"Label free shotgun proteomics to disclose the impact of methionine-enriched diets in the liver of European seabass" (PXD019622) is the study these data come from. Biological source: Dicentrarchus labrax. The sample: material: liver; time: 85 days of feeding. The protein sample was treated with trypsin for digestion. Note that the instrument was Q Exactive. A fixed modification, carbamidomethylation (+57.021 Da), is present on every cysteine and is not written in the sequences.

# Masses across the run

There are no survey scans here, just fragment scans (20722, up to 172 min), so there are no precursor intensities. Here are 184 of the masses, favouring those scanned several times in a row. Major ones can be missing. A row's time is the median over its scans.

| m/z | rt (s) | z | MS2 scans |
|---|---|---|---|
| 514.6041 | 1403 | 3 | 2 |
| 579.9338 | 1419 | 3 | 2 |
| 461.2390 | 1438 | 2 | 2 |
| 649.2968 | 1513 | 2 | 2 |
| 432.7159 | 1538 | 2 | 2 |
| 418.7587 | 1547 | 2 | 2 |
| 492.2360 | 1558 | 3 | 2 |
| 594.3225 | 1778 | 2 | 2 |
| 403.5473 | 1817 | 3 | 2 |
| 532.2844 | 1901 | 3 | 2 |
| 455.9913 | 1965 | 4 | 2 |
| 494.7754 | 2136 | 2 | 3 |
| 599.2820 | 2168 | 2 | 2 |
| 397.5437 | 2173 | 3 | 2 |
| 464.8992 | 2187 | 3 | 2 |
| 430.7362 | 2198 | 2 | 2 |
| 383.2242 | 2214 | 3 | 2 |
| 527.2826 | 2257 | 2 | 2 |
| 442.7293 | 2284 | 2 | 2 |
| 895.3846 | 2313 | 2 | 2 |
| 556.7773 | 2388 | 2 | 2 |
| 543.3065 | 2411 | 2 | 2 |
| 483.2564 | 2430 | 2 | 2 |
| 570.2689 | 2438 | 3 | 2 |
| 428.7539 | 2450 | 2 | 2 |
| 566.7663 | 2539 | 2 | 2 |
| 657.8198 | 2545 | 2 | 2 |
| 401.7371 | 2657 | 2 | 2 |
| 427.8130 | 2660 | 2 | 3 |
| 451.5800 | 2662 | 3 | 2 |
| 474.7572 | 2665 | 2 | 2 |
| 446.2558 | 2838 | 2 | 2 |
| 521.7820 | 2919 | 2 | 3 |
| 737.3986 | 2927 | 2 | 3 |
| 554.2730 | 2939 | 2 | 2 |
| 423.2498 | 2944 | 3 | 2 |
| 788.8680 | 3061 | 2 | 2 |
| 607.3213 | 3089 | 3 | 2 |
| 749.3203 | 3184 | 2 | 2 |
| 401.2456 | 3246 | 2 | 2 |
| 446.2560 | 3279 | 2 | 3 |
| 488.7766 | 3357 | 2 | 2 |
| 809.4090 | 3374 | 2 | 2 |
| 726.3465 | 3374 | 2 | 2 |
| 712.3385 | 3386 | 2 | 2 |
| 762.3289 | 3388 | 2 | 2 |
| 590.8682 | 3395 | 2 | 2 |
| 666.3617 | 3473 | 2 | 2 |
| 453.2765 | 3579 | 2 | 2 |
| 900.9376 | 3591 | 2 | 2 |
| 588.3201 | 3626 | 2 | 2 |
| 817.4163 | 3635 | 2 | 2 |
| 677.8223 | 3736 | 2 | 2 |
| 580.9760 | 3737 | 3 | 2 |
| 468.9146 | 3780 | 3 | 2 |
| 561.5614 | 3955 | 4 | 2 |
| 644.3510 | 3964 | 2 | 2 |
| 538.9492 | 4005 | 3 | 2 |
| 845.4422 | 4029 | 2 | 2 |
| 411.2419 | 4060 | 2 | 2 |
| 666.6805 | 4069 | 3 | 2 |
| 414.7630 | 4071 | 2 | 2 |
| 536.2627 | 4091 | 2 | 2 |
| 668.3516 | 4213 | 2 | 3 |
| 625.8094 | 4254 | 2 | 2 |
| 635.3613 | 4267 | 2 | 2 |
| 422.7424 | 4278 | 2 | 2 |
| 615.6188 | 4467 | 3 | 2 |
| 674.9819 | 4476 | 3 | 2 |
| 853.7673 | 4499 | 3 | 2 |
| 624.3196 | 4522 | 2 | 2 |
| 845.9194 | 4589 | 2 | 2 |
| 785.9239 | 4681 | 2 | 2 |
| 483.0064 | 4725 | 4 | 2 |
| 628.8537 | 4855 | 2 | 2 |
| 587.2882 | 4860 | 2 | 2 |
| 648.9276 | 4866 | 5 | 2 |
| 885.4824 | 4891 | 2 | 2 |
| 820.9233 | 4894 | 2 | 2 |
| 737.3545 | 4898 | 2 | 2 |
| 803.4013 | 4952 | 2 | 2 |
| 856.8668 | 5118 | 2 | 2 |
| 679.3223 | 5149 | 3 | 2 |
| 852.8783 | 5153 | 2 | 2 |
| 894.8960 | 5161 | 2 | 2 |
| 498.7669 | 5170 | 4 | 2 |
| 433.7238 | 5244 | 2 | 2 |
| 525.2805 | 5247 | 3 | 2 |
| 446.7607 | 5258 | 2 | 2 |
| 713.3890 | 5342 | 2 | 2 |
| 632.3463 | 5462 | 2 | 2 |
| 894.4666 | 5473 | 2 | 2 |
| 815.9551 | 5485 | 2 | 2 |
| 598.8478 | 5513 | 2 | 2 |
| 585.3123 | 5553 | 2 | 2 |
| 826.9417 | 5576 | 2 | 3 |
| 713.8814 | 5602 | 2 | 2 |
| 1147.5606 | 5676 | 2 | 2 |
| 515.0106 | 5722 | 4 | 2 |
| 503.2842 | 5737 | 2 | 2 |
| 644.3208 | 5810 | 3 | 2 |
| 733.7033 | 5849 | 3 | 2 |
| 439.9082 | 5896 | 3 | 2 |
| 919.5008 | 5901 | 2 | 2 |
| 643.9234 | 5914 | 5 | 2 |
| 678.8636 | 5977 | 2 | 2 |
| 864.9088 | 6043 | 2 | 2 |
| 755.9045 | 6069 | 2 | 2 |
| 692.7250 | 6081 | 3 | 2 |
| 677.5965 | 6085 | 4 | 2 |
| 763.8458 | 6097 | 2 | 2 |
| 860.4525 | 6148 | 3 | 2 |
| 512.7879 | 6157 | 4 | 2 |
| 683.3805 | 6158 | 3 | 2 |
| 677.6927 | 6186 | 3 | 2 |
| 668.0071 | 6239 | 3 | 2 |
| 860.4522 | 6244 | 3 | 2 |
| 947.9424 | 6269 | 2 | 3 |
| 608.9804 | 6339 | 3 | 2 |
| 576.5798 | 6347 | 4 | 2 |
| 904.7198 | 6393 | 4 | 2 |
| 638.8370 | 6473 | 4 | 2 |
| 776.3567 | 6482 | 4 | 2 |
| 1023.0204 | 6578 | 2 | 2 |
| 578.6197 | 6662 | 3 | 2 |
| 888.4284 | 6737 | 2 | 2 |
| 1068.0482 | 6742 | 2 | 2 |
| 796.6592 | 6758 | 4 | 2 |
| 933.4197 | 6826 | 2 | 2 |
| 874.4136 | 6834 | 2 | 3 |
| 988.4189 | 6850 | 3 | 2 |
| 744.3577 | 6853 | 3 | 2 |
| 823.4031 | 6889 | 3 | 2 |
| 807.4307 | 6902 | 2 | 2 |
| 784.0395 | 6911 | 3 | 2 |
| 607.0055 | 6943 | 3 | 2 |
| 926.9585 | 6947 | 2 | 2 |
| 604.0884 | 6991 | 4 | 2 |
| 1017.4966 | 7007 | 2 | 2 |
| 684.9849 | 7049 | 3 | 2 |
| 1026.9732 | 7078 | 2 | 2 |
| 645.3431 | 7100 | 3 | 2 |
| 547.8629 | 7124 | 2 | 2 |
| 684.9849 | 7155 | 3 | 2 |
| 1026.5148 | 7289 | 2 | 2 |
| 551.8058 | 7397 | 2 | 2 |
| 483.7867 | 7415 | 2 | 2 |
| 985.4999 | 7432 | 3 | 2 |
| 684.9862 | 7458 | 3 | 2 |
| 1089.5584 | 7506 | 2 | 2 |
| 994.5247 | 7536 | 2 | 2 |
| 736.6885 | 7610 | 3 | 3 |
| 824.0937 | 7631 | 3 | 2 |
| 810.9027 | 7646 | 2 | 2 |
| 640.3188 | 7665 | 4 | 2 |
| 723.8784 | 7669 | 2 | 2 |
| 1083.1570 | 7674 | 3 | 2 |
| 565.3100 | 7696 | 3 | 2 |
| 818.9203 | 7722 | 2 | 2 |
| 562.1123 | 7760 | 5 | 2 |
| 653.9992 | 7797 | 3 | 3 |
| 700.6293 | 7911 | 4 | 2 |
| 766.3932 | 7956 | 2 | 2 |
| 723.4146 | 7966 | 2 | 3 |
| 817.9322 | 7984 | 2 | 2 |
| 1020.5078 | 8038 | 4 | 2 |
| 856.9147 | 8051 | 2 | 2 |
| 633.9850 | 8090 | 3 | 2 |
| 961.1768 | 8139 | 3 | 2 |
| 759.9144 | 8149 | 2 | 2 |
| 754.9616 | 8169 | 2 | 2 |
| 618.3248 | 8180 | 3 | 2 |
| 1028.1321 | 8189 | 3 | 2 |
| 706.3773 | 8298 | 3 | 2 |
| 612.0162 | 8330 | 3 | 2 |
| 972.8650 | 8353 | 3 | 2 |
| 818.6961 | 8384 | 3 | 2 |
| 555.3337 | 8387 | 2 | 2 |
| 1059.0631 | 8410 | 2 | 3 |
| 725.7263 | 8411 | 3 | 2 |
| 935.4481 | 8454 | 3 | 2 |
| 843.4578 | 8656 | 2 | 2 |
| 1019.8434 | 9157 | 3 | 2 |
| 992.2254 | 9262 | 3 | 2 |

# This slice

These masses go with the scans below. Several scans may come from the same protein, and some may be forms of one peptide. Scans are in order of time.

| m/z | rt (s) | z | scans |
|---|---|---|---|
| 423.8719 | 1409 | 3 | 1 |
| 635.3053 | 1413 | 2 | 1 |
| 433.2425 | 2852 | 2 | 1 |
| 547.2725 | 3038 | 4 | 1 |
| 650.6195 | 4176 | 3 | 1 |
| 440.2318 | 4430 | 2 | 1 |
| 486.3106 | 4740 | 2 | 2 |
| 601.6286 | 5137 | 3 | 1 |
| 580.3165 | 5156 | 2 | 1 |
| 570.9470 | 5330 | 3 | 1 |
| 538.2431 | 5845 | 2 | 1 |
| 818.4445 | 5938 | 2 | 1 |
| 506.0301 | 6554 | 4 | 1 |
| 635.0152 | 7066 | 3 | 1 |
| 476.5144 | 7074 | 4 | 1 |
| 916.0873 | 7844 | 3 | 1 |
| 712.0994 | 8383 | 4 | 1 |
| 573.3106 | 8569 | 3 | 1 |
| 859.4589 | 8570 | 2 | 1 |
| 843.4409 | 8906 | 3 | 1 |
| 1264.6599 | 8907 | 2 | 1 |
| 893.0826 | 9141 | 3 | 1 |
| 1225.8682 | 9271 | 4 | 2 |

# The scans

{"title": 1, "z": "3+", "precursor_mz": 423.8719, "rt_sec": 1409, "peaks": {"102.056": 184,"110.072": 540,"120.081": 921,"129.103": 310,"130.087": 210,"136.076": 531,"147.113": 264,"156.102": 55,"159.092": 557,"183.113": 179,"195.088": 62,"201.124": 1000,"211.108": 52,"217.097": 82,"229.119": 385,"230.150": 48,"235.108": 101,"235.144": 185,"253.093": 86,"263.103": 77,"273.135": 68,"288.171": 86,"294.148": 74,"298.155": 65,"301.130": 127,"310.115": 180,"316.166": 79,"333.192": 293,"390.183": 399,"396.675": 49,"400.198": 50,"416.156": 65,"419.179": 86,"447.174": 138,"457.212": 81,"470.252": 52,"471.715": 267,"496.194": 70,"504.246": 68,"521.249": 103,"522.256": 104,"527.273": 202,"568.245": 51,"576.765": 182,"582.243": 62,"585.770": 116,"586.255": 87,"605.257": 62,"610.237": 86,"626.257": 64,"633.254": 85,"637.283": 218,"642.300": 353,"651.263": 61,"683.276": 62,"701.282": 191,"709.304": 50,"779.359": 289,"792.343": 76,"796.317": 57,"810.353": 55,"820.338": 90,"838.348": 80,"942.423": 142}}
Peptide: VEVYHDGHWK
Probability correct: 99%
Fragment annotation:
m/z 147.11: y(1)
m/z 333.19: y(2)
m/z 470.25: y(3)
m/z 527.27: y(4)
m/z 642.30: y(5)
m/z 779.36: y(6)
m/z 390.18: y(6)++
m/z 942.42: y(7)
m/z 471.72: y(7)++
m/z 521.25: y(8)++
m/z 585.77: y(9)++
m/z 229.12: b(2)
m/z 129.10: y(1)-H2O
m/z 130.09: y(1)-NH3
m/z 316.17: y(2)-NH3
m/z 576.77: y(9)-H2O++
m/z 211.11: b(2)-H2O
m/z 201.12: a(2)
m/z 195.09: internal GH
m/z 253.09: internal HD
m/z 273.14: internal YH-CO
m/z 301.13: internal YH
m/z 310.12: internal HDG
m/z 400.20: internal VYH
m/z 416.16: internal YHD
m/z 447.17: internal HDGH
m/z 496.19: internal DGHW
m/z 102.06: imm(E)
m/z 110.07: imm(H)
m/z 136.08: imm(Y)
m/z 159.09: imm(W)

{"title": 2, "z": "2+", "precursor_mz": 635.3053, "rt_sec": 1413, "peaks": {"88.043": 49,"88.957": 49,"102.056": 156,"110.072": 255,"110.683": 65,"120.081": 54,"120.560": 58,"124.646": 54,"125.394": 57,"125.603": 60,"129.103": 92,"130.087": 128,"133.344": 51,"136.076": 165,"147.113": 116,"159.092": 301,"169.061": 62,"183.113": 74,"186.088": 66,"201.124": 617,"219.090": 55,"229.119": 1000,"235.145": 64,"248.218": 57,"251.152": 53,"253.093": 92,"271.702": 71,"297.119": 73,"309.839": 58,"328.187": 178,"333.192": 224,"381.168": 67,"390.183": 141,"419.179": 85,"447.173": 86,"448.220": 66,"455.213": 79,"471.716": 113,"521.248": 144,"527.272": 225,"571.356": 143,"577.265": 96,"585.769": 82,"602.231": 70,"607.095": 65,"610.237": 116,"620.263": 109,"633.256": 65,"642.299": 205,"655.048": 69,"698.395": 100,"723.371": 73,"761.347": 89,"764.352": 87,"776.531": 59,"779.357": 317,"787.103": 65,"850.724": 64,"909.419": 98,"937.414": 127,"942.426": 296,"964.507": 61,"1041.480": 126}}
Same neutral mass as scan 1, in a different charge state and at about the same time. The peaks in common include scan 1's y(4), y(5), y(6), y(6)++, y(7), y(7)++, y(8)++ and y(9)++.
Peptide: VEVYHDGHWK
Probability correct: 99%
Fragment annotation:
m/z 147.11: y(1)
m/z 333.19: y(2)
m/z 527.27: y(4)
m/z 642.30: y(5)
m/z 779.36: y(6)
m/z 390.18: y(6)++
m/z 942.43: y(7)
m/z 471.72: y(7)++
m/z 1041.48: y(8)
m/z 521.25: y(8)++
m/z 585.77: y(9)++
m/z 229.12: b(2)
m/z 328.19: b(3)
m/z 937.41: b(8)
m/z 129.10: y(1)-H2O
m/z 130.09: y(1)-NH3
m/z 761.35: y(6)-H2O
m/z 201.12: a(2)
m/z 909.42: a(8)
m/z 253.09: internal HD
m/z 381.17: internal GHW
m/z 447.17: internal HDGH
m/z 102.06: imm(E)
m/z 110.07: imm(H)
m/z 136.08: imm(Y)
m/z 159.09: imm(W)

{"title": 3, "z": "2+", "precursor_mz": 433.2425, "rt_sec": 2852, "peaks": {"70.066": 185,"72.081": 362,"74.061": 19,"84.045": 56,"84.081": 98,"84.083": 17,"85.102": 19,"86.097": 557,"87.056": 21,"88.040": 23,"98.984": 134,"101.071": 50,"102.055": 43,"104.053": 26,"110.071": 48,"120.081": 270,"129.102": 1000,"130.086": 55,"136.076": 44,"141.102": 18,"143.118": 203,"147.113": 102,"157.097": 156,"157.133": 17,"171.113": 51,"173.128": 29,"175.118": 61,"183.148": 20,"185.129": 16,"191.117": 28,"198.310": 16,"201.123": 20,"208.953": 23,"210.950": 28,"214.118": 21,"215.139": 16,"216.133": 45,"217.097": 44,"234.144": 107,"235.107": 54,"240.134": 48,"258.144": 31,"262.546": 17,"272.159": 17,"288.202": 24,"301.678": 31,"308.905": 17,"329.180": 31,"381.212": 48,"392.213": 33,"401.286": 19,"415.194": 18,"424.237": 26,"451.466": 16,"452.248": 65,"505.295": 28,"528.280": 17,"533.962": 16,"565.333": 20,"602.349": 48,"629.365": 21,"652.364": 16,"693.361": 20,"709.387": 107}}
Peptide: GVGSLAFSK
Probability correct: 99%
Fragment annotation:
m/z 147.11: y(1)
m/z 234.14: y(2)
m/z 381.21: y(3)
m/z 452.25: y(4)
m/z 565.33: y(5)
m/z 652.36: y(6)
m/z 709.39: y(7)
m/z 157.10: b(2)
m/z 214.12: b(3)
m/z 130.09: y(1)-NH3
m/z 216.13: y(2)-H2O
m/z 129.10: a(2)
m/z 424.24: p-H2O++
m/z 157.13: internal LA-CO
m/z 173.13: internal SL-CO
m/z 185.13: internal LA
m/z 201.12: internal SL
m/z 217.10: internal FS-H2O
m/z 235.11: internal FS
m/z 240.13: internal GSL-H2O
m/z 258.14: internal GSL
m/z 272.16: internal SLA
m/z 329.18: internal GSLA
m/z 72.08: imm(V)
m/z 84.08: imm(K-NH3)
m/z 86.10: imm(L/I)
m/z 120.08: imm(F)

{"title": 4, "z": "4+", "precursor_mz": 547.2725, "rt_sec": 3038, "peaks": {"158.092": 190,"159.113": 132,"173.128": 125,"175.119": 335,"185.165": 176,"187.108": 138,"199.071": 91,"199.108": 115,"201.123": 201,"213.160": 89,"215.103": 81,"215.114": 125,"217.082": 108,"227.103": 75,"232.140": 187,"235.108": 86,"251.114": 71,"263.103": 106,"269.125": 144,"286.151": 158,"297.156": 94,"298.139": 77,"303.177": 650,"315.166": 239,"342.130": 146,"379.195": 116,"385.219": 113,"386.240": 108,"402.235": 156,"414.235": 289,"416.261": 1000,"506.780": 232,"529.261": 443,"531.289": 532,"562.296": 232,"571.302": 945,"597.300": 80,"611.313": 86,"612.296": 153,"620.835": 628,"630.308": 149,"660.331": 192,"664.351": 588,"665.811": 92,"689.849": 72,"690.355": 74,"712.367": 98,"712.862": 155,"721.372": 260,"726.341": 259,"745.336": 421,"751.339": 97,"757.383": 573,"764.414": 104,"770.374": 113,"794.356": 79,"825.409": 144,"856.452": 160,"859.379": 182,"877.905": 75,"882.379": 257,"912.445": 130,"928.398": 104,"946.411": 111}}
Peptide: KADVDTDNSVERVPEDLAGR
Probability correct: 99%
Fragment annotation:
m/z 175.12: y(1)
m/z 232.14: y(2)
m/z 303.18: y(3)
m/z 416.26: y(4)
m/z 531.29: y(5)
m/z 660.33: y(6)
m/z 757.38: y(7)
m/z 379.20: y(7)++
m/z 856.45: y(8)
m/z 506.78: y(9)++
m/z 571.30: y(10)++
m/z 620.84: y(11)++
m/z 664.35: y(12)++
m/z 721.37: y(13)++
m/z 315.17: b(3)
m/z 414.24: b(4)
m/z 529.26: b(5)
m/z 630.31: b(6)
m/z 745.34: b(7)
m/z 859.38: b(8)
m/z 946.41: b(9)
m/z 665.81: b(12)++
m/z 158.09: y(1)-NH3
m/z 215.11: y(2)-NH3
m/z 286.15: y(3)-NH3
m/z 562.30: y(10)-H2O++
m/z 712.37: y(13)-H2O++
m/z 712.86: y(13)-NH3++
m/z 770.37: y(14)-NH3++
m/z 297.16: b(3)-H2O
m/z 298.14: b(3)-NH3
m/z 199.11: b(4)-NH3++
m/z 612.30: b(6)-H2O
m/z 928.40: b(9)-H2O
m/z 386.24: a(4)
m/z 159.11: internal SV-CO
m/z 187.11: internal SV
m/z 199.07: internal DT-H2O
m/z 215.10: internal DV
m/z 217.08: internal DT
m/z 227.10: internal PE
m/z 342.13: internal PED
m/z 385.22: internal VER

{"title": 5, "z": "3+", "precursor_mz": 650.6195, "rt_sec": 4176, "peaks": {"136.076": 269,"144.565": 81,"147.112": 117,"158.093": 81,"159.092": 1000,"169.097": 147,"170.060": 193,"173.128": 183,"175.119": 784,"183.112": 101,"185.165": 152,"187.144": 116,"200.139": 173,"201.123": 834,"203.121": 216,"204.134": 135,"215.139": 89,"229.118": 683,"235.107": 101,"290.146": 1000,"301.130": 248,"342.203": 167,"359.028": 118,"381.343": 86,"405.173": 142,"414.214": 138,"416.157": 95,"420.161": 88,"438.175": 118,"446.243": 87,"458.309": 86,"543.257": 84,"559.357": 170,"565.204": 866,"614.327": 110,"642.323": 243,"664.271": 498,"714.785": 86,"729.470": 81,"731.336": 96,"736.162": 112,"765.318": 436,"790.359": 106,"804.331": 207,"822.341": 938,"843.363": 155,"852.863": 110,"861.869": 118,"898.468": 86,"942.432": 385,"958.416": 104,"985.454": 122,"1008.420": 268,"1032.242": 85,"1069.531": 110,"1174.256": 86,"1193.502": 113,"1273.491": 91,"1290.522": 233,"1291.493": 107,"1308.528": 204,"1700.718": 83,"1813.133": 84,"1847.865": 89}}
Peptide: VELYHN(deam)GQWGTVCDDR
Probability correct: 90%
Fragment annotation:
m/z 175.12: y(1)
m/z 290.15: y(2)
m/z 405.17: y(3)
m/z 565.20: y(4)
m/z 664.27: y(5)
m/z 765.32: y(6)
m/z 822.34: y(7)
m/z 1008.42: y(8)
m/z 1193.50: y(10)
m/z 1308.53: y(11)
m/z 229.12: b(2)
m/z 342.20: b(3)
m/z 642.32: b(5)
m/z 942.43: b(8)
m/z 158.09: y(1)-NH3
m/z 804.33: y(7)-H2O
m/z 1290.52: y(11)-H2O
m/z 1291.49: y(11)-NH3
m/z 714.79: y(12)-NH3++
m/z 852.86: y(14)-NH3++
m/z 201.12: a(2)
m/z 614.33: a(5)
m/z 301.13: internal YH
m/z 414.21: internal LYH
m/z 416.16: internal YHN(deam)
m/z 438.18: internal HN(deam)GQ
m/z 543.26: internal ELYH
m/z 136.08: imm(Y)
m/z 159.09: imm(W)

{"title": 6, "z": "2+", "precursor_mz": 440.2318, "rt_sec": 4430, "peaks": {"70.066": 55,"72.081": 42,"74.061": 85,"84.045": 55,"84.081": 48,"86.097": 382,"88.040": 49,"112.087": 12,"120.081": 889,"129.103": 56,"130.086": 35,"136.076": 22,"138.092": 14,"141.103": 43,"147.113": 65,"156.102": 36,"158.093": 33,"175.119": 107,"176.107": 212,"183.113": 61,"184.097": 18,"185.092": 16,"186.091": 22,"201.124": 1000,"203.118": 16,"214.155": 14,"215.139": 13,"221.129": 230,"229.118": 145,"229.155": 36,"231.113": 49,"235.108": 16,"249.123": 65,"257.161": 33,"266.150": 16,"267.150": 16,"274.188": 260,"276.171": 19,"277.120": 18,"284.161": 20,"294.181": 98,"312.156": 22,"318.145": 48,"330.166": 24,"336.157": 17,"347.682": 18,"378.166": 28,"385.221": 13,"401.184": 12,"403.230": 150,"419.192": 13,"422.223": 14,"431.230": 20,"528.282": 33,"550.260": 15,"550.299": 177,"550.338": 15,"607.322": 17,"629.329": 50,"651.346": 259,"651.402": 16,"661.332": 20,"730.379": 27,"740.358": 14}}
Peptide: DLTFEVR
Probability correct: 95%
Fragment annotation:
m/z 175.12: y(1)
m/z 274.19: y(2)
m/z 403.23: y(3)
m/z 550.30: y(4)
m/z 651.35: y(5)
m/z 229.12: b(2)
m/z 330.17: b(3)
m/z 158.09: y(1)-NH3
m/z 257.16: y(2)-NH3
m/z 385.22: y(3)-H2O
m/z 312.16: b(3)-H2O
m/z 88.04: a(1)
m/z 201.12: a(2)
m/z 431.23: p-H2O++
m/z 215.14: internal LT
m/z 221.13: internal TF-CO
m/z 231.11: internal TF-H2O
m/z 249.12: internal TF
m/z 277.12: internal FE
m/z 378.17: internal TFE
m/z 72.08: imm(V)
m/z 74.06: imm(T)
m/z 84.05: imm(E-H2O)
m/z 86.10: imm(L/I)
m/z 112.09: imm(R-NH3)
m/z 120.08: imm(F)

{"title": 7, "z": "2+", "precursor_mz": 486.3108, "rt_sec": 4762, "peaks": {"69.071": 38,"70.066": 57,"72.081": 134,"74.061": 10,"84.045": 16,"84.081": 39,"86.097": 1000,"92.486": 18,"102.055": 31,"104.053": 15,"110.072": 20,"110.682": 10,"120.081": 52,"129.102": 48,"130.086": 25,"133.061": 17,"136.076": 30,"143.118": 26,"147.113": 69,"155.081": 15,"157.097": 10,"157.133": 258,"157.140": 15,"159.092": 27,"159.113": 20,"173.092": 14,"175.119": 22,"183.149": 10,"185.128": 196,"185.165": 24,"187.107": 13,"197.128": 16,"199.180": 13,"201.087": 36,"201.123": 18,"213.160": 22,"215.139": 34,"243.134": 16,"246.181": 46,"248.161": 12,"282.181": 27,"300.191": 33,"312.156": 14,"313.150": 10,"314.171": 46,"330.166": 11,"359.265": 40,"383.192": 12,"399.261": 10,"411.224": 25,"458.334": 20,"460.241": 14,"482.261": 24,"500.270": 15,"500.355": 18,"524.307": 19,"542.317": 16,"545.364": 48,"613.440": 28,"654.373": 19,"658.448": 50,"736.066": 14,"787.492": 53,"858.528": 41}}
Peptide: IAELSVLVK
Probability correct: 99%
Fragment annotation:
m/z 147.11: y(1)
m/z 246.18: y(2)
m/z 359.27: y(3)
m/z 458.33: y(4)
m/z 545.36: y(5)
m/z 658.45: y(6)
m/z 787.49: y(7)
m/z 858.53: y(8)
m/z 185.13: b(2)
m/z 314.17: b(3)
m/z 129.10: y(1)-H2O
m/z 130.09: y(1)-NH3
m/z 157.13: a(2)
m/z 159.11: internal SV-CO
m/z 173.09: internal AE-CO
m/z 185.17: internal VL-CO
m/z 187.11: internal SV
m/z 201.09: internal AE
m/z 201.12: internal LS
m/z 213.16: internal VL
m/z 215.14: internal EL-CO
m/z 243.13: internal EL
m/z 282.18: internal LSV-H2O
m/z 300.19: internal LSV
m/z 312.16: internal ELS-H2O
m/z 330.17: internal ELS
m/z 399.26: internal SVLV
m/z 72.08: imm(V)
m/z 84.05: imm(E-H2O)
m/z 84.08: imm(K-NH3)
m/z 86.10: imm(L/I)
m/z 102.06: imm(E)

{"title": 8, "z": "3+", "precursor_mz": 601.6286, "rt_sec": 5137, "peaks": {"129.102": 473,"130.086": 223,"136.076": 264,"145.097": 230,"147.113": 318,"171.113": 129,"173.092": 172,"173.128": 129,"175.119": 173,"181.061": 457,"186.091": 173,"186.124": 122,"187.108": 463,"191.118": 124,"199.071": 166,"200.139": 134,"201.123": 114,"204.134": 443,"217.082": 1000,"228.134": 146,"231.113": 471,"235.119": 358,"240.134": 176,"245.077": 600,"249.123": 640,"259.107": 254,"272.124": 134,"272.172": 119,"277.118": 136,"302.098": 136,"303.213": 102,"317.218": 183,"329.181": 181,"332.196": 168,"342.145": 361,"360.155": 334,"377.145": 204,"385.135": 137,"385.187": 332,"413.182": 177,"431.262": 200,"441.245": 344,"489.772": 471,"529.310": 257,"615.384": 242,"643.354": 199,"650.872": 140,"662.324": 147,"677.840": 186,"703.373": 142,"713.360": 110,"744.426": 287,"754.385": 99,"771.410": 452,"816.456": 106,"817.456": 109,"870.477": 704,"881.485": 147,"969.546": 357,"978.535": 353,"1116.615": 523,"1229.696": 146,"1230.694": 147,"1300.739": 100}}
Peptide: EFTAFNDPHEALNLGK
Probability correct: 99%
Fragment annotation:
m/z 147.11: y(1)
m/z 204.13: y(2)
m/z 317.22: y(3)
m/z 431.26: y(4)
m/z 615.38: y(6)
m/z 744.43: y(7)
m/z 881.49: y(8)
m/z 441.25: y(8)++
m/z 978.54: y(9)
m/z 489.77: y(9)++
m/z 677.84: y(12)++
m/z 713.36: y(13)++
m/z 277.12: b(2)
m/z 129.10: y(1)-H2O
m/z 130.09: y(1)-NH3
m/z 186.12: y(2)-H2O
m/z 187.11: y(2)-NH3
m/z 259.11: b(2)-H2O
m/z 360.16: b(3)-H2O
m/z 249.12: a(2)
m/z 377.15: internal FND
m/z 662.32: internal PHEALN
Another precursor seems to contribute: DEGTVALFVVQNPERK (3+), giving b(2) 245.08, b(3) 302.10, y(2) 303.21, y(4) 529.31, y(5) 643.35, y(6) 771.41, y(7) 870.48, y(8) 969.55, y(9) 1116.62, y(10) 1229.70, y(11) 1300.74

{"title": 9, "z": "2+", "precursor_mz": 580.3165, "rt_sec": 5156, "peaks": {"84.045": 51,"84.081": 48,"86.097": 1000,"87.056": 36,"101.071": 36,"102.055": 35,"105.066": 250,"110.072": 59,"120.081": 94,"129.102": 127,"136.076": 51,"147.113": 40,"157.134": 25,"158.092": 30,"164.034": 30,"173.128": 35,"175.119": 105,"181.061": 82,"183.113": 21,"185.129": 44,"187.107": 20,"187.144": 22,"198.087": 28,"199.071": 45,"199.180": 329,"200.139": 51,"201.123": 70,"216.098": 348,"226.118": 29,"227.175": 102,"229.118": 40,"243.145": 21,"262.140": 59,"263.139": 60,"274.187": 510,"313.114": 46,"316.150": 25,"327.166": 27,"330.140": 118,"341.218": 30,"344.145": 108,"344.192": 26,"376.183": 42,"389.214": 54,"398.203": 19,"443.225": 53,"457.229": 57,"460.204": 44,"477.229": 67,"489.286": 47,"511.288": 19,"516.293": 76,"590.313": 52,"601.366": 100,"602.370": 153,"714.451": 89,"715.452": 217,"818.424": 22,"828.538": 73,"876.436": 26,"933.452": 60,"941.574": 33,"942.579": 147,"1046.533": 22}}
Peptide: ILDDLLTNKD
Probability correct: 99%
Fragment annotation:
m/z 262.14: y(2)
m/z 376.18: y(3)
m/z 477.23: y(4)
m/z 590.31: y(5)
m/z 818.42: y(7)
m/z 933.45: y(8)
m/z 1046.53: y(9)
m/z 227.18: b(2)
m/z 457.23: b(4)
m/z 460.20: y(4)-NH3
m/z 199.18: a(2)
m/z 344.15: internal LDD
m/z 344.19: internal TNK
m/z 84.08: imm(K-NH3)
m/z 86.10: imm(L/I)
m/z 87.06: imm(N)
Another precursor seems to contribute: SQNLLLVDVR (2+), giving y(1) 175.12, b(2) 216.10, y(2) 274.19, b(3) 330.14, y(3) 389.21, b(4) 443.23, y(5) 601.37, y(6) 714.45, y(8) 941.57

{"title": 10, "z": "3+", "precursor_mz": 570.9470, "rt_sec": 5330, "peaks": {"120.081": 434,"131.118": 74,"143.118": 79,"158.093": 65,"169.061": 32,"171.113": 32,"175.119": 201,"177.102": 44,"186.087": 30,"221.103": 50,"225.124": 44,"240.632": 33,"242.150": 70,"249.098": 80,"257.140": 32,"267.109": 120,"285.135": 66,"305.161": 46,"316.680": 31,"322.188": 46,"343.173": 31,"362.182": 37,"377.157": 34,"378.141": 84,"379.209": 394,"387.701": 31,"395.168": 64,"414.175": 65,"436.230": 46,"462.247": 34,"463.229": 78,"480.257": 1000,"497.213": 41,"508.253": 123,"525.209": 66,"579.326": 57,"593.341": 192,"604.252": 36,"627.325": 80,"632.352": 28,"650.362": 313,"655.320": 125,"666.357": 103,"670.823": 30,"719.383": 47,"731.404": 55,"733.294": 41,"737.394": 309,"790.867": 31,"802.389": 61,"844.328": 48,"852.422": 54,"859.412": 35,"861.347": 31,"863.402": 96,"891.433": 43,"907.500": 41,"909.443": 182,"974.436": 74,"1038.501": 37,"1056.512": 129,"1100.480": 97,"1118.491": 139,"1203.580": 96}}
Peptide: IQEHFFGDSGLTGFR
Probability correct: 99%
Fragment annotation:
m/z 175.12: y(1)
m/z 322.19: y(2)
m/z 379.21: y(3)
m/z 480.26: y(4)
m/z 240.63: y(4)++
m/z 593.34: y(5)
m/z 650.36: y(6)
m/z 737.39: y(7)
m/z 852.42: y(8)
m/z 909.44: y(9)
m/z 1056.51: y(10)
m/z 1203.58: y(11)
m/z 670.82: y(12)++
m/z 242.15: b(2)
m/z 508.25: b(4)
m/z 655.32: b(5)
m/z 802.39: b(6)
m/z 859.41: b(7)
m/z 974.44: b(8)
m/z 1118.49: b(10)
m/z 158.09: y(1)-NH3
m/z 305.16: y(2)-NH3
m/z 362.18: y(3)-NH3
m/z 462.25: y(4)-H2O
m/z 463.23: y(4)-NH3
m/z 632.35: y(6)-H2O
m/z 316.68: y(6)-H2O++
m/z 719.38: y(7)-H2O
m/z 891.43: y(9)-H2O
m/z 1038.50: y(10)-H2O
m/z 790.87: y(14)-NH3++
m/z 225.12: b(2)-NH3
m/z 1100.48: b(10)-H2O
m/z 627.33: a(5)
m/z 143.12: internal GL-CO
m/z 171.11: internal GL
m/z 249.10: internal EH-H2O
m/z 257.14: internal HF-CO
m/z 267.11: internal EH
m/z 285.14: internal HF
m/z 377.16: internal QEH-H2O
m/z 395.17: internal QEH
m/z 414.18: internal EHF
m/z 120.08: imm(F)

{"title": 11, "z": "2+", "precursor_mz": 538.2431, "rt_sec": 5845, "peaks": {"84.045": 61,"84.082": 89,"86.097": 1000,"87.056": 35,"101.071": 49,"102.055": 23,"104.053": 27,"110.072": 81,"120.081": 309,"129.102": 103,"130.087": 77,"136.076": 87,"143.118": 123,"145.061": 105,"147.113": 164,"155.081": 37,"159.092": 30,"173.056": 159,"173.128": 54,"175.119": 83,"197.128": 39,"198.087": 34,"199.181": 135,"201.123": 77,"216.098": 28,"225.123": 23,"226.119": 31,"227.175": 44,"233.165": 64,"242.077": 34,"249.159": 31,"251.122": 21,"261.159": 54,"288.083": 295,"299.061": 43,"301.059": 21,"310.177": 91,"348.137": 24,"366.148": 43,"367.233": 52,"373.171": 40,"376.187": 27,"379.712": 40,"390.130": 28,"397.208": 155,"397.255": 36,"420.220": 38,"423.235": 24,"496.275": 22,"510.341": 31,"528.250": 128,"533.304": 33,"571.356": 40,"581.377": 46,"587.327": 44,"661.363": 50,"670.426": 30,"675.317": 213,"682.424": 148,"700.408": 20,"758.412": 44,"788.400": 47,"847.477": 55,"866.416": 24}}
Peptide: DGDLFMSYK
Probability correct: 99%
Fragment annotation:
m/z 147.11: y(1)
m/z 310.18: y(2)
m/z 397.21: y(3)
m/z 528.25: y(4)
m/z 675.32: y(5)
m/z 788.40: y(6)
m/z 173.06: b(2)
m/z 288.08: b(3)
m/z 129.10: y(1)-H2O
m/z 130.09: y(1)-NH3
m/z 145.06: a(2)
m/z 233.17: internal LF-CO
m/z 261.16: internal LF
m/z 348.14: internal FMS-H2O
m/z 366.15: internal FMS
m/z 376.19: internal DLF
m/z 84.08: imm(K-NH3)
m/z 86.10: imm(L/I)
m/z 104.05: imm(M)
m/z 120.08: imm(F)
m/z 136.08: imm(Y)

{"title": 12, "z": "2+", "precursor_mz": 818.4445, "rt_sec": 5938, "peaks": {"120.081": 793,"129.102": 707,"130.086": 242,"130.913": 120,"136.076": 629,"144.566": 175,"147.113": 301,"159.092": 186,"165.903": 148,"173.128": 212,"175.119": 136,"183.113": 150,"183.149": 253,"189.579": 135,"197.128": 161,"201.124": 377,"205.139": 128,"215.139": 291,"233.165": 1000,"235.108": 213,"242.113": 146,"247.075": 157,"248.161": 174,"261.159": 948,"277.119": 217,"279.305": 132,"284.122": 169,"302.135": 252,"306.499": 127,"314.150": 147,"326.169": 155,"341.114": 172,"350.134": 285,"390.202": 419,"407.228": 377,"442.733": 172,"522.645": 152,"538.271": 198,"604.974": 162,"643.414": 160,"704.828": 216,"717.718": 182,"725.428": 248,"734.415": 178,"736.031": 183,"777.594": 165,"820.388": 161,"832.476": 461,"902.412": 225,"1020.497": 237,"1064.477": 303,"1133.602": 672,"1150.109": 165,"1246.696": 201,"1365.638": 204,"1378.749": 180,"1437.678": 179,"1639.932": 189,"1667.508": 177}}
Peptide: LFEISDVVLKDETK
Probability correct: 90%
Fragment annotation:
m/z 147.11: y(1)
m/z 248.16: y(2)
m/z 832.48: y(7)
m/z 1133.60: y(10)
m/z 1246.70: y(11)
m/z 261.16: b(2)
m/z 390.20: b(3)
m/z 129.10: y(1)-H2O
m/z 130.09: y(1)-NH3
m/z 233.17: a(2)
m/z 284.12: internal SDV-H2O
m/z 302.14: internal SDV
m/z 120.08: imm(F)

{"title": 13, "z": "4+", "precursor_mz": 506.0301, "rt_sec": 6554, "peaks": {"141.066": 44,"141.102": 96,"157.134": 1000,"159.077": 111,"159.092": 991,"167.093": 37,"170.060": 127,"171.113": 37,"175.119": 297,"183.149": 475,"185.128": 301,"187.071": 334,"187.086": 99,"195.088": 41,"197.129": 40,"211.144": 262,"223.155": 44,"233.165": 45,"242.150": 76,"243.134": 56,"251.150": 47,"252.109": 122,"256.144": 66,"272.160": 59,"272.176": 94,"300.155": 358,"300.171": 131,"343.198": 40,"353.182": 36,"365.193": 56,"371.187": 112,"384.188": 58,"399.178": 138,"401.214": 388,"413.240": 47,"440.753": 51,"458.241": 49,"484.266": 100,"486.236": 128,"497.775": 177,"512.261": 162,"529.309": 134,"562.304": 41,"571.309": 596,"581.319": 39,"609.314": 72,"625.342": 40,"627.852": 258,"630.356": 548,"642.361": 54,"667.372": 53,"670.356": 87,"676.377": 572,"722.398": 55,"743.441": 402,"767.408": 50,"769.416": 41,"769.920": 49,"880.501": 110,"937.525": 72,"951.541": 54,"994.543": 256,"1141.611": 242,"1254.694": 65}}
Peptide: ALGELWPLFGGHLTKPER
Probability correct: 99%
Fragment annotation:
m/z 175.12: y(1)
m/z 401.21: y(3)
m/z 529.31: y(4)
m/z 630.36: y(5)
m/z 743.44: y(6)
m/z 440.75: y(7)++
m/z 937.53: y(8)
m/z 994.54: y(9)
m/z 497.78: y(9)++
m/z 571.31: y(10)++
m/z 1254.69: y(11)
m/z 627.85: y(11)++
m/z 676.38: y(12)++
m/z 769.42: y(13)++
m/z 185.13: b(2)
m/z 242.15: b(3)
m/z 670.36: b(6)
m/z 767.41: b(7)
m/z 880.50: b(8)
m/z 1141.61: b(11)
m/z 384.19: y(3)-NH3
m/z 562.30: y(10)-H2O++
m/z 667.37: y(12)-H2O++
m/z 353.18: b(4)-H2O
m/z 157.13: a(2)
m/z 642.36: a(6)
m/z 159.08: internal GE-CO
m/z 167.09: internal GH-CO
m/z 171.11: internal LG
m/z 183.15: internal PL-CO
m/z 187.07: internal GE
m/z 195.09: internal GH
m/z 211.14: internal PL
m/z 223.16: internal HL-CO
m/z 243.13: internal EL
m/z 251.15: internal HL
m/z 252.11: internal GGH
m/z 272.18: internal LW-CO
m/z 300.16: internal LGE
m/z 300.17: internal LW
m/z 365.19: internal GGHL
m/z 399.18: internal FGGH
m/z 413.24: internal LGEL
m/z 486.24: internal GELW
m/z 609.31: internal PLFGGH
m/z 159.09: imm(W)
m/z 769.92: y(13)++ isotope

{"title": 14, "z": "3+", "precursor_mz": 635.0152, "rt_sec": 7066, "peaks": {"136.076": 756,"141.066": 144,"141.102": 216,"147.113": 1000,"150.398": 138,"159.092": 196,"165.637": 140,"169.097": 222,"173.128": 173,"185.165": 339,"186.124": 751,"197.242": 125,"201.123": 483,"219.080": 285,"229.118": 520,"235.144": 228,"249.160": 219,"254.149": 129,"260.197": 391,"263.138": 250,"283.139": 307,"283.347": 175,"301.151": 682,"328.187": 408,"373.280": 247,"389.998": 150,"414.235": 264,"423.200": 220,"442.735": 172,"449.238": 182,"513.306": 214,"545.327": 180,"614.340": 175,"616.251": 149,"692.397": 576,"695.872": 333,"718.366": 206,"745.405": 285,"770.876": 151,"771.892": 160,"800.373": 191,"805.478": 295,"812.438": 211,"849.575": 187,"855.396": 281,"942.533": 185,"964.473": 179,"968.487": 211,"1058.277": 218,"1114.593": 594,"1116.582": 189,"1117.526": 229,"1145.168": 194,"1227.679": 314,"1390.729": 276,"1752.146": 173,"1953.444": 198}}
Peptide: GKDIVYIGDHIFGDILK
Probability correct: 99%
Fragment annotation:
m/z 147.11: y(1)
m/z 260.20: y(2)
m/z 373.28: y(3)
m/z 545.33: y(5)
m/z 692.40: y(6)
m/z 805.48: y(7)
m/z 942.53: y(8)
m/z 1114.59: y(10)
m/z 1227.68: y(11)
m/z 614.34: y(11)++
m/z 1390.73: y(12)
m/z 695.87: y(12)++
m/z 745.41: y(13)++
m/z 186.12: b(2)
m/z 301.15: b(3)
m/z 414.24: b(4)
m/z 513.31: b(5)
m/z 169.10: b(2)-NH3
m/z 283.14: b(3)-H2O
m/z 201.12: internal DI-CO
m/z 229.12: internal DI
m/z 235.14: internal VY-CO
m/z 263.14: internal VY
m/z 328.19: internal DIV
m/z 423.20: internal IGDH
m/z 136.08: imm(Y)

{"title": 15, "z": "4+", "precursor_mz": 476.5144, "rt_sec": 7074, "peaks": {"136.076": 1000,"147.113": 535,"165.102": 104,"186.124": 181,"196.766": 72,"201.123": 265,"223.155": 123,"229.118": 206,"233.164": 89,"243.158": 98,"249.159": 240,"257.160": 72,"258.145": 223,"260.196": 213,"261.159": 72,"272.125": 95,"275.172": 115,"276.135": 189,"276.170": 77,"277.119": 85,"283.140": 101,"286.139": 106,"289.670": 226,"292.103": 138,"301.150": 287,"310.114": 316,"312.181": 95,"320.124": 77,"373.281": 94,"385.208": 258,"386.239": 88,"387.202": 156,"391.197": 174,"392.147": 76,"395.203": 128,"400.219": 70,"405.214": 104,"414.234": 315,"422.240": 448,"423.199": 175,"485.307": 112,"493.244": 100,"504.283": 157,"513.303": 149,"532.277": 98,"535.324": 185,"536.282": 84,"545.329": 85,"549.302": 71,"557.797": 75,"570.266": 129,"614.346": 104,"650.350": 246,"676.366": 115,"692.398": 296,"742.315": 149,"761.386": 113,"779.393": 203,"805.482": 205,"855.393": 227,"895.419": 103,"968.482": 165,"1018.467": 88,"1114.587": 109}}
Same neutral mass as scan 14, at another charge and at about the same time. Shared peaks include that scan's y(1), y(2), y(3), y(5), y(6), y(7), y(10) and y(11)++.
Peptide: GKDIVYIGDHIFGDILK
Probability correct: 99%
Fragment annotation:
m/z 147.11: y(1)
m/z 260.20: y(2)
m/z 373.28: y(3)
m/z 545.33: y(5)
m/z 692.40: y(6)
m/z 805.48: y(7)
m/z 1114.59: y(10)
m/z 557.80: y(10)++
m/z 614.35: y(11)++
m/z 186.12: b(2)
m/z 301.15: b(3)
m/z 414.23: b(4)
m/z 513.30: b(5)
m/z 676.37: b(6)
m/z 283.14: b(3)-H2O
m/z 386.24: a(4)
m/z 485.31: a(5)
m/z 286.14: internal IGD
m/z 310.11: internal GDH
m/z 320.12: internal FGD
m/z 423.20: internal IGDH
m/z 136.08: imm(Y)

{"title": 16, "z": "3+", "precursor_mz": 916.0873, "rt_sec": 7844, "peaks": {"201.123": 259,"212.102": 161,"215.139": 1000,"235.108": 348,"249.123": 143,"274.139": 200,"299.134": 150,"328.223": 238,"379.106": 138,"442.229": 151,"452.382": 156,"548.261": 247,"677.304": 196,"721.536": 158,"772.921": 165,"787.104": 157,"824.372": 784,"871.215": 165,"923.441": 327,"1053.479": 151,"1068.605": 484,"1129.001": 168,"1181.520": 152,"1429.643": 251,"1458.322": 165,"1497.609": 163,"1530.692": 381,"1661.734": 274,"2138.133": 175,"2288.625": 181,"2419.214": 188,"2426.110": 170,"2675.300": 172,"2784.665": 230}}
Peptide: TLLYDVDAGHMTFTEEVFENQMR
Probability correct: 90%
Fragment annotation:
m/z 548.26: y(4)
m/z 677.30: y(5)
m/z 824.37: y(6)
m/z 923.44: y(7)
m/z 1181.52: y(9)
m/z 1429.64: y(11)
m/z 1530.69: y(12)
m/z 1661.73: y(13)
m/z 215.14: b(2)
m/z 328.22: b(3)
m/z 249.12: internal TF

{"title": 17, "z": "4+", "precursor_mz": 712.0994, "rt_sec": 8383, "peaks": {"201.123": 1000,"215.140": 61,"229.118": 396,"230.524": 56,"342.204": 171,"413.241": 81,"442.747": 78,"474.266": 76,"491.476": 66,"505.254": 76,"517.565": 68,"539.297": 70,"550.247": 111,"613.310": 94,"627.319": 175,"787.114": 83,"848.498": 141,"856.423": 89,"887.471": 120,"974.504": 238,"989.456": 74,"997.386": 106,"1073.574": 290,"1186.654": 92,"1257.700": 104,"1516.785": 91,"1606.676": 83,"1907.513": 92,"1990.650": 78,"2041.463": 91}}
Peptide: DLLAMDKDSFSDSYAIVSFLHQSQK
Probability correct: 90%
Fragment annotation:
m/z 627.32: y(5)
m/z 887.47: y(7)
m/z 974.50: y(8)
m/z 1073.57: y(9)
m/z 1186.65: y(10)
m/z 1257.70: y(11)
m/z 474.27: y(12)+++
m/z 229.12: b(2)
m/z 342.20: b(3)
m/z 413.24: b(4)
m/z 989.46: b(9)
m/z 201.12: a(2)

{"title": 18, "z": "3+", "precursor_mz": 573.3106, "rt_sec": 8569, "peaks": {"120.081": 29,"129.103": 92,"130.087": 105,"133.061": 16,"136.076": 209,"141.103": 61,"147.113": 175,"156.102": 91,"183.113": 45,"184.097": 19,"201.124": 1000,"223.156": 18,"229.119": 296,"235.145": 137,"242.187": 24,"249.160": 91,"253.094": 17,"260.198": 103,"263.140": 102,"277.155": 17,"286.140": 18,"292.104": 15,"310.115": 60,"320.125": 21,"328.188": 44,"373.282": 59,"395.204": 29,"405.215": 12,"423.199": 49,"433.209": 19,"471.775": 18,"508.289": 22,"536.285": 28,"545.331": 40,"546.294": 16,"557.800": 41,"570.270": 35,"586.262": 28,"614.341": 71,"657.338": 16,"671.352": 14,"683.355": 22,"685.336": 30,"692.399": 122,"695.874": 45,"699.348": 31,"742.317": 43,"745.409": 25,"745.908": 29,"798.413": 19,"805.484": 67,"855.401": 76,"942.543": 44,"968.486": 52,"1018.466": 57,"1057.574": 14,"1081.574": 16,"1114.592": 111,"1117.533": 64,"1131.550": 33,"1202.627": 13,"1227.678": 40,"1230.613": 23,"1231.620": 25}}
Against scan 14, the neutral mass is about 185.11 Da lighter. The peaks in common include that scan's y(6), y(7), y(8), y(10), y(11), y(11)++, y(12)++ and y(13)++. Shifted by that mass: that scan's b(4) to 229.12 (b(2) here), b(5) to 328.19 (b(3) here).
Peptide: DIVYIGDHIFGDILK
Probability correct: 99%
Fragment annotation:
m/z 147.11: y(1)
m/z 260.20: y(2)
m/z 373.28: y(3)
m/z 545.33: y(5)
m/z 692.40: y(6)
m/z 805.48: y(7)
m/z 942.54: y(8)
m/z 471.78: y(8)++
m/z 1057.57: y(9)
m/z 1114.59: y(10)
m/z 557.80: y(10)++
m/z 1227.68: y(11)
m/z 614.34: y(11)++
m/z 695.87: y(12)++
m/z 745.41: y(13)++
m/z 229.12: b(2)
m/z 328.19: b(3)
m/z 1230.61: b(11)
m/z 129.10: y(1)-H2O
m/z 130.09: y(1)-NH3
m/z 242.19: y(2)-H2O
m/z 201.12: a(2)
m/z 1202.63: a(11)
m/z 235.15: internal VY-CO
m/z 249.16: internal YI-CO
m/z 253.09: internal DH
m/z 263.14: internal VY
m/z 277.16: internal YI
m/z 286.14: internal IGD
m/z 310.12: internal GDH
m/z 320.13: internal FGD
m/z 423.20: internal IGDH
m/z 433.21: internal IFGD
m/z 120.08: imm(F)
m/z 136.08: imm(Y)
m/z 745.91: y(13)++ isotope
m/z 1231.62: b(11) isotope

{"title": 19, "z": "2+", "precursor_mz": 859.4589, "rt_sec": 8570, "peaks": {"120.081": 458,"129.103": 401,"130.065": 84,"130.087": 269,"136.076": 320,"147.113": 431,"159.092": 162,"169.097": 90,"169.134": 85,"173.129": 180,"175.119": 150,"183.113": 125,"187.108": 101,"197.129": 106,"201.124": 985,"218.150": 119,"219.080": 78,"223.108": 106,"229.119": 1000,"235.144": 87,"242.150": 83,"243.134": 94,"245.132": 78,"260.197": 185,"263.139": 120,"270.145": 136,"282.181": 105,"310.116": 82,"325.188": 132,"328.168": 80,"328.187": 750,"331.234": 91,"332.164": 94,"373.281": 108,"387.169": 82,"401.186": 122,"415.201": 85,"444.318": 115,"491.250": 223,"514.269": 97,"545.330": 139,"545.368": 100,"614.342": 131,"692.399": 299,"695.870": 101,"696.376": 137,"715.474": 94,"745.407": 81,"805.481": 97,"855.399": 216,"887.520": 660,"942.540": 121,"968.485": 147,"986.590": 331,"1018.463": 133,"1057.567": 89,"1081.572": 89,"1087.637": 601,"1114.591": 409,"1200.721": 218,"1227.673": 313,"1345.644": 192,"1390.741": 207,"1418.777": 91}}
The same neutral mass as scan 18, in a different charge state and at about the same time. The peaks in common include scan 18's y(7), y(8), y(9), y(10), y(11), y(11)++, y(12)++ and y(13)++.
Peptide: DIVYIGDHIFGDILK
Probability correct: 99%
Fragment annotation:
m/z 147.11: y(1)
m/z 260.20: y(2)
m/z 373.28: y(3)
m/z 545.33: y(5)
m/z 692.40: y(6)
m/z 805.48: y(7)
m/z 942.54: y(8)
m/z 1057.57: y(9)
m/z 1114.59: y(10)
m/z 1227.67: y(11)
m/z 614.34: y(11)++
m/z 1390.74: y(12)
m/z 695.87: y(12)++
m/z 745.41: y(13)++
m/z 229.12: b(2)
m/z 328.19: b(3)
m/z 491.25: b(4)
m/z 1345.64: b(12)
m/z 129.10: y(1)-H2O
m/z 130.09: y(1)-NH3
m/z 201.12: a(2)
m/z 235.14: internal VY-CO
m/z 263.14: internal VY
m/z 310.12: internal GDH
m/z 120.08: imm(F)
m/z 136.08: imm(Y)
m/z 696.38: y(12)++ isotope

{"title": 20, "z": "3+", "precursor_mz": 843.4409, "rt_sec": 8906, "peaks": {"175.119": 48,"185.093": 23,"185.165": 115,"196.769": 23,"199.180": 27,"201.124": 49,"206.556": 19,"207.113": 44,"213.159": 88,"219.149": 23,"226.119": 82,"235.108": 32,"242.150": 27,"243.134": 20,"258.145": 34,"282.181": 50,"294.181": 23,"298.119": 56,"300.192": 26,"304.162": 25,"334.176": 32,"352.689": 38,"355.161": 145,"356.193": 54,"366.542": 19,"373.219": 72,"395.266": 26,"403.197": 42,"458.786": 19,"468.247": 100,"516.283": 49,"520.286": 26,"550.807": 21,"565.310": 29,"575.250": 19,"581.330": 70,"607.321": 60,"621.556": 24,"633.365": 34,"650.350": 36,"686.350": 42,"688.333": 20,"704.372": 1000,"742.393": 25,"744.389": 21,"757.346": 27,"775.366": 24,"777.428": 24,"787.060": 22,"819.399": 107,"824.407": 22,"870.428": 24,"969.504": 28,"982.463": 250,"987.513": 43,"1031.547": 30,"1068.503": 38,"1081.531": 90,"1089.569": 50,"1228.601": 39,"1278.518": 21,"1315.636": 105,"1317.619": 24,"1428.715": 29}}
Peptide: LVSIGYPQELLSFVYDPSFPTR
Probability correct: 99%
Fragment annotation:
m/z 175.12: y(1)
m/z 373.22: y(3)
m/z 520.29: y(4)
m/z 607.32: y(5)
m/z 304.16: y(5)++
m/z 704.37: y(6)
m/z 352.69: y(6)++
m/z 819.40: y(7)
m/z 982.46: y(8)
m/z 1081.53: y(9)
m/z 1228.60: y(10)
m/z 1315.64: y(11)
m/z 1428.72: y(12)
m/z 213.16: b(2)
m/z 300.19: b(3)
m/z 633.37: b(6)
m/z 987.51: b(9)
m/z 356.19: y(3)-NH3
m/z 282.18: b(3)-H2O
m/z 395.27: b(4)-H2O
m/z 969.50: b(9)-H2O
m/z 185.17: a(2)
m/z 185.09: internal PS
m/z 201.12: internal SI
m/z 207.11: internal SF-CO
m/z 226.12: internal PQ
m/z 235.11: internal SF
m/z 243.13: internal EL
m/z 258.15: internal SIG
m/z 334.18: internal IGY
m/z 355.16: internal PQE
m/z 468.25: internal PQEL
m/z 581.33: internal PQELL

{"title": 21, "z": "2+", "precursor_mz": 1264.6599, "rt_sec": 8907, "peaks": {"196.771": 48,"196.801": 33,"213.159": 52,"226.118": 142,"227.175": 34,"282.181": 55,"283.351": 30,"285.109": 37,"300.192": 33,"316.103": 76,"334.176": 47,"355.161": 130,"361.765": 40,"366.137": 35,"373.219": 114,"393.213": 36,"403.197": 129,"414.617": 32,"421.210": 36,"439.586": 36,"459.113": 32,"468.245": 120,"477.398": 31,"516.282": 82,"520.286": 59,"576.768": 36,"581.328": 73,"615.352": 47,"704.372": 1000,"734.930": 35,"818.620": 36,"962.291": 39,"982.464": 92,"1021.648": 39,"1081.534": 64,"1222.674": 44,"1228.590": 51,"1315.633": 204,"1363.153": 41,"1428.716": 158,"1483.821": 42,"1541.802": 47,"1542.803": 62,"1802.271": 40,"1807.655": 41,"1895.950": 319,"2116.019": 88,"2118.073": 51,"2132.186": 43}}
Same neutral mass as scan 20, in a different charge state and at about the same time. Recurring here: that scan's y(3), y(4), y(6), y(8), y(9), y(10), y(11) and y(12).
Peptide: LVSIGYPQELLSFVYDPSFPTR
Probability correct: 99%
Fragment annotation:
m/z 373.22: y(3)
m/z 520.29: y(4)
m/z 704.37: y(6)
m/z 982.46: y(8)
m/z 1081.53: y(9)
m/z 1228.59: y(10)
m/z 1315.63: y(11)
m/z 1428.72: y(12)
m/z 1541.80: y(13)
m/z 1895.95: y(16)
m/z 2116.02: y(18)
m/z 213.16: b(2)
m/z 300.19: b(3)
m/z 282.18: b(3)-H2O
m/z 615.35: b(6)-H2O
m/z 226.12: internal PQ
m/z 227.18: internal LL
m/z 334.18: internal IGY
m/z 355.16: internal PQE
m/z 421.21: internal SIGY
m/z 468.25: internal PQEL
m/z 581.33: internal PQELL
m/z 1542.80: y(13) isotope

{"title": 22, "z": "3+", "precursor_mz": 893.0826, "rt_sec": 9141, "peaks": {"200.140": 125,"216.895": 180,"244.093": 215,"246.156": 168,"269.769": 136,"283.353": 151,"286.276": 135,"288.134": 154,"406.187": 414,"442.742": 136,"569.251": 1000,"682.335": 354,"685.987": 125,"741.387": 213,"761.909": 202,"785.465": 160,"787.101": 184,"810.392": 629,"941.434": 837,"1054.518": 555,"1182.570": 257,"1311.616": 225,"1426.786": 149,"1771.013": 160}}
Peptide: GVDLDQLLDM(ox)SYEQLMQLYCAR
Probability correct: 90%
Fragment annotation:
m/z 246.16: y(2)
m/z 406.19: y(3)
m/z 569.25: y(4)
m/z 682.34: y(5)
m/z 810.39: y(6)
m/z 941.43: y(7)
m/z 1054.52: y(8)
m/z 1182.57: y(9)
m/z 1311.62: y(10)
m/z 244.09: internal DQ

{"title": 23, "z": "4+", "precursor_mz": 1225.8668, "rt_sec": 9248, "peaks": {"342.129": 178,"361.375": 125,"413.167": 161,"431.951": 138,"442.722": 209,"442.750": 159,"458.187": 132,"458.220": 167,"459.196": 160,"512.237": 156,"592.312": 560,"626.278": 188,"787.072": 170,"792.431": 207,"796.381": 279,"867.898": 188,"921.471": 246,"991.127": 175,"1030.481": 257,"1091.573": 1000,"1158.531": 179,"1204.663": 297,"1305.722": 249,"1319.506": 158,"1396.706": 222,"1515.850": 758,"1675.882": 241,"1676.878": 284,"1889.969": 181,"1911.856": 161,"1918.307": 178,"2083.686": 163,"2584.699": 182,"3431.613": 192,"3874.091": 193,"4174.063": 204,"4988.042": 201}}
Peptide: no peptide assigned

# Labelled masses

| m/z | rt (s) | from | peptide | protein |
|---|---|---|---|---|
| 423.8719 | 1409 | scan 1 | VEVYHDGHWK | Soluble scavenger receptor cysteine-rich domain-containing protein SSC5D (A0A8C4EB76) |
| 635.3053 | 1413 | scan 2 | VEVYHDGHWK | Soluble scavenger receptor cysteine-rich domain-containing protein SSC5D (A0A8C4EB76) |
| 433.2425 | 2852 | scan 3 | GVGSLAFSK | Echinoderm microtubule-associated protein-like 4 (A0A8P4GBP2) |
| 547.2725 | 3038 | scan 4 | KADVDTDNSVERVPEDLAGR | Soluble scavenger receptor cysteine-rich domain-containing protein SSC5D (A0A8C4EB76) |
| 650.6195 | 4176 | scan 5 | VELYHN(deam)GQWGTVCDDR | Soluble scavenger receptor cysteine-rich domain-containing protein SSC5D (A0A8C4EB76) |
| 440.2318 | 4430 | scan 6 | DLTFEVR | abcd3a |
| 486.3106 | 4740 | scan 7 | IAELSVLVK | Soluble scavenger receptor cysteine-rich domain-containing protein SSC5D (A0A8C4EB76) |
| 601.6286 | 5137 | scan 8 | EFTAFNDPHEALNLGK | dysf |
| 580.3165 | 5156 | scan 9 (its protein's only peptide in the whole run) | ILDDLLTNKD | renbp (rests on one peptide) |
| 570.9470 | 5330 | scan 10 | IQEHFFGDSGLTGFR | Soluble scavenger receptor cysteine-rich domain-containing protein SSC5D (A0A8C4EB76) |
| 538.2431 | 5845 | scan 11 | DGDLFMSYK | nt5c2b (or a close relative) |
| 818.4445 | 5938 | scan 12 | LFEISDVVLKDETK | farsb |
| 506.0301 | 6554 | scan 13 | ALGELWPLFGGHLTKPER | abcd3a |
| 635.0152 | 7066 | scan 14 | GKDIVYIGDHIFGDILK | nt5c2b |
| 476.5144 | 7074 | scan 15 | GKDIVYIGDHIFGDILK | nt5c2b |
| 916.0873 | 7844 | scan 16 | TLLYDVDAGHMTFTEEVFENQMR | dysf |
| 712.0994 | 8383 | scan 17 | DLLAMDKDSFSDSYAIVSFLHQSQK | dysf |
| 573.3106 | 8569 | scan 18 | DIVYIGDHIFGDILK | nt5c2b |
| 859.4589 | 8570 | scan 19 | DIVYIGDHIFGDILK | nt5c2b |
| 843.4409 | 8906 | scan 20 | LVSIGYPQELLSFVYDPSFPTR | nt5c2b |
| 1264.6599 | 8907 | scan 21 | LVSIGYPQELLSFVYDPSFPTR | nt5c2b |
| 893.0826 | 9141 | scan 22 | GVDLDQLLDM(ox)SYEQLMQLYCAR | 40S ribosomal protein S15 (A0A8C4DMJ4) |
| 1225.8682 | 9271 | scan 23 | unlabelled | - |

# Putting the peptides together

- Scans 1, 2, 4, 5, 7 and 10: 5 peptides of Soluble scavenger receptor cysteine-rich domain-containing protein SSC5D (LOC127367859, A0A8C4EB76). These scans cover residues 150-159, 250-265, 389-403, 1037-1045 and 1239-1258 of its 1270 residues.
- Scans 6 and 13: 2 peptides of ATP-binding cassette sub-family D member 3 (abcd3a, A0A8C4HLA8). These scans cover residues 458-464 and 485-502 of its 659 residues.
- Scans 8, 16 and 17: 3 peptides of Dysferlin, limb girdle muscular dystrophy 2B (autosomal recessive) (dysf, A0A8C4H4J8). These scans cover residues 548-563, 952-974 and 1175-1199 of its 2138 residues.
- Scans 11, 14, 15, 18, 19, 20 and 21: 4 peptides of 5'-nucleotidase, cytosolic IIb (nt5c2b, A0A8C4IGP8). These scans cover residues 109-130, 204-212 and 360-376 of its 595 residues. 1 of the peptides could also come from a close relative.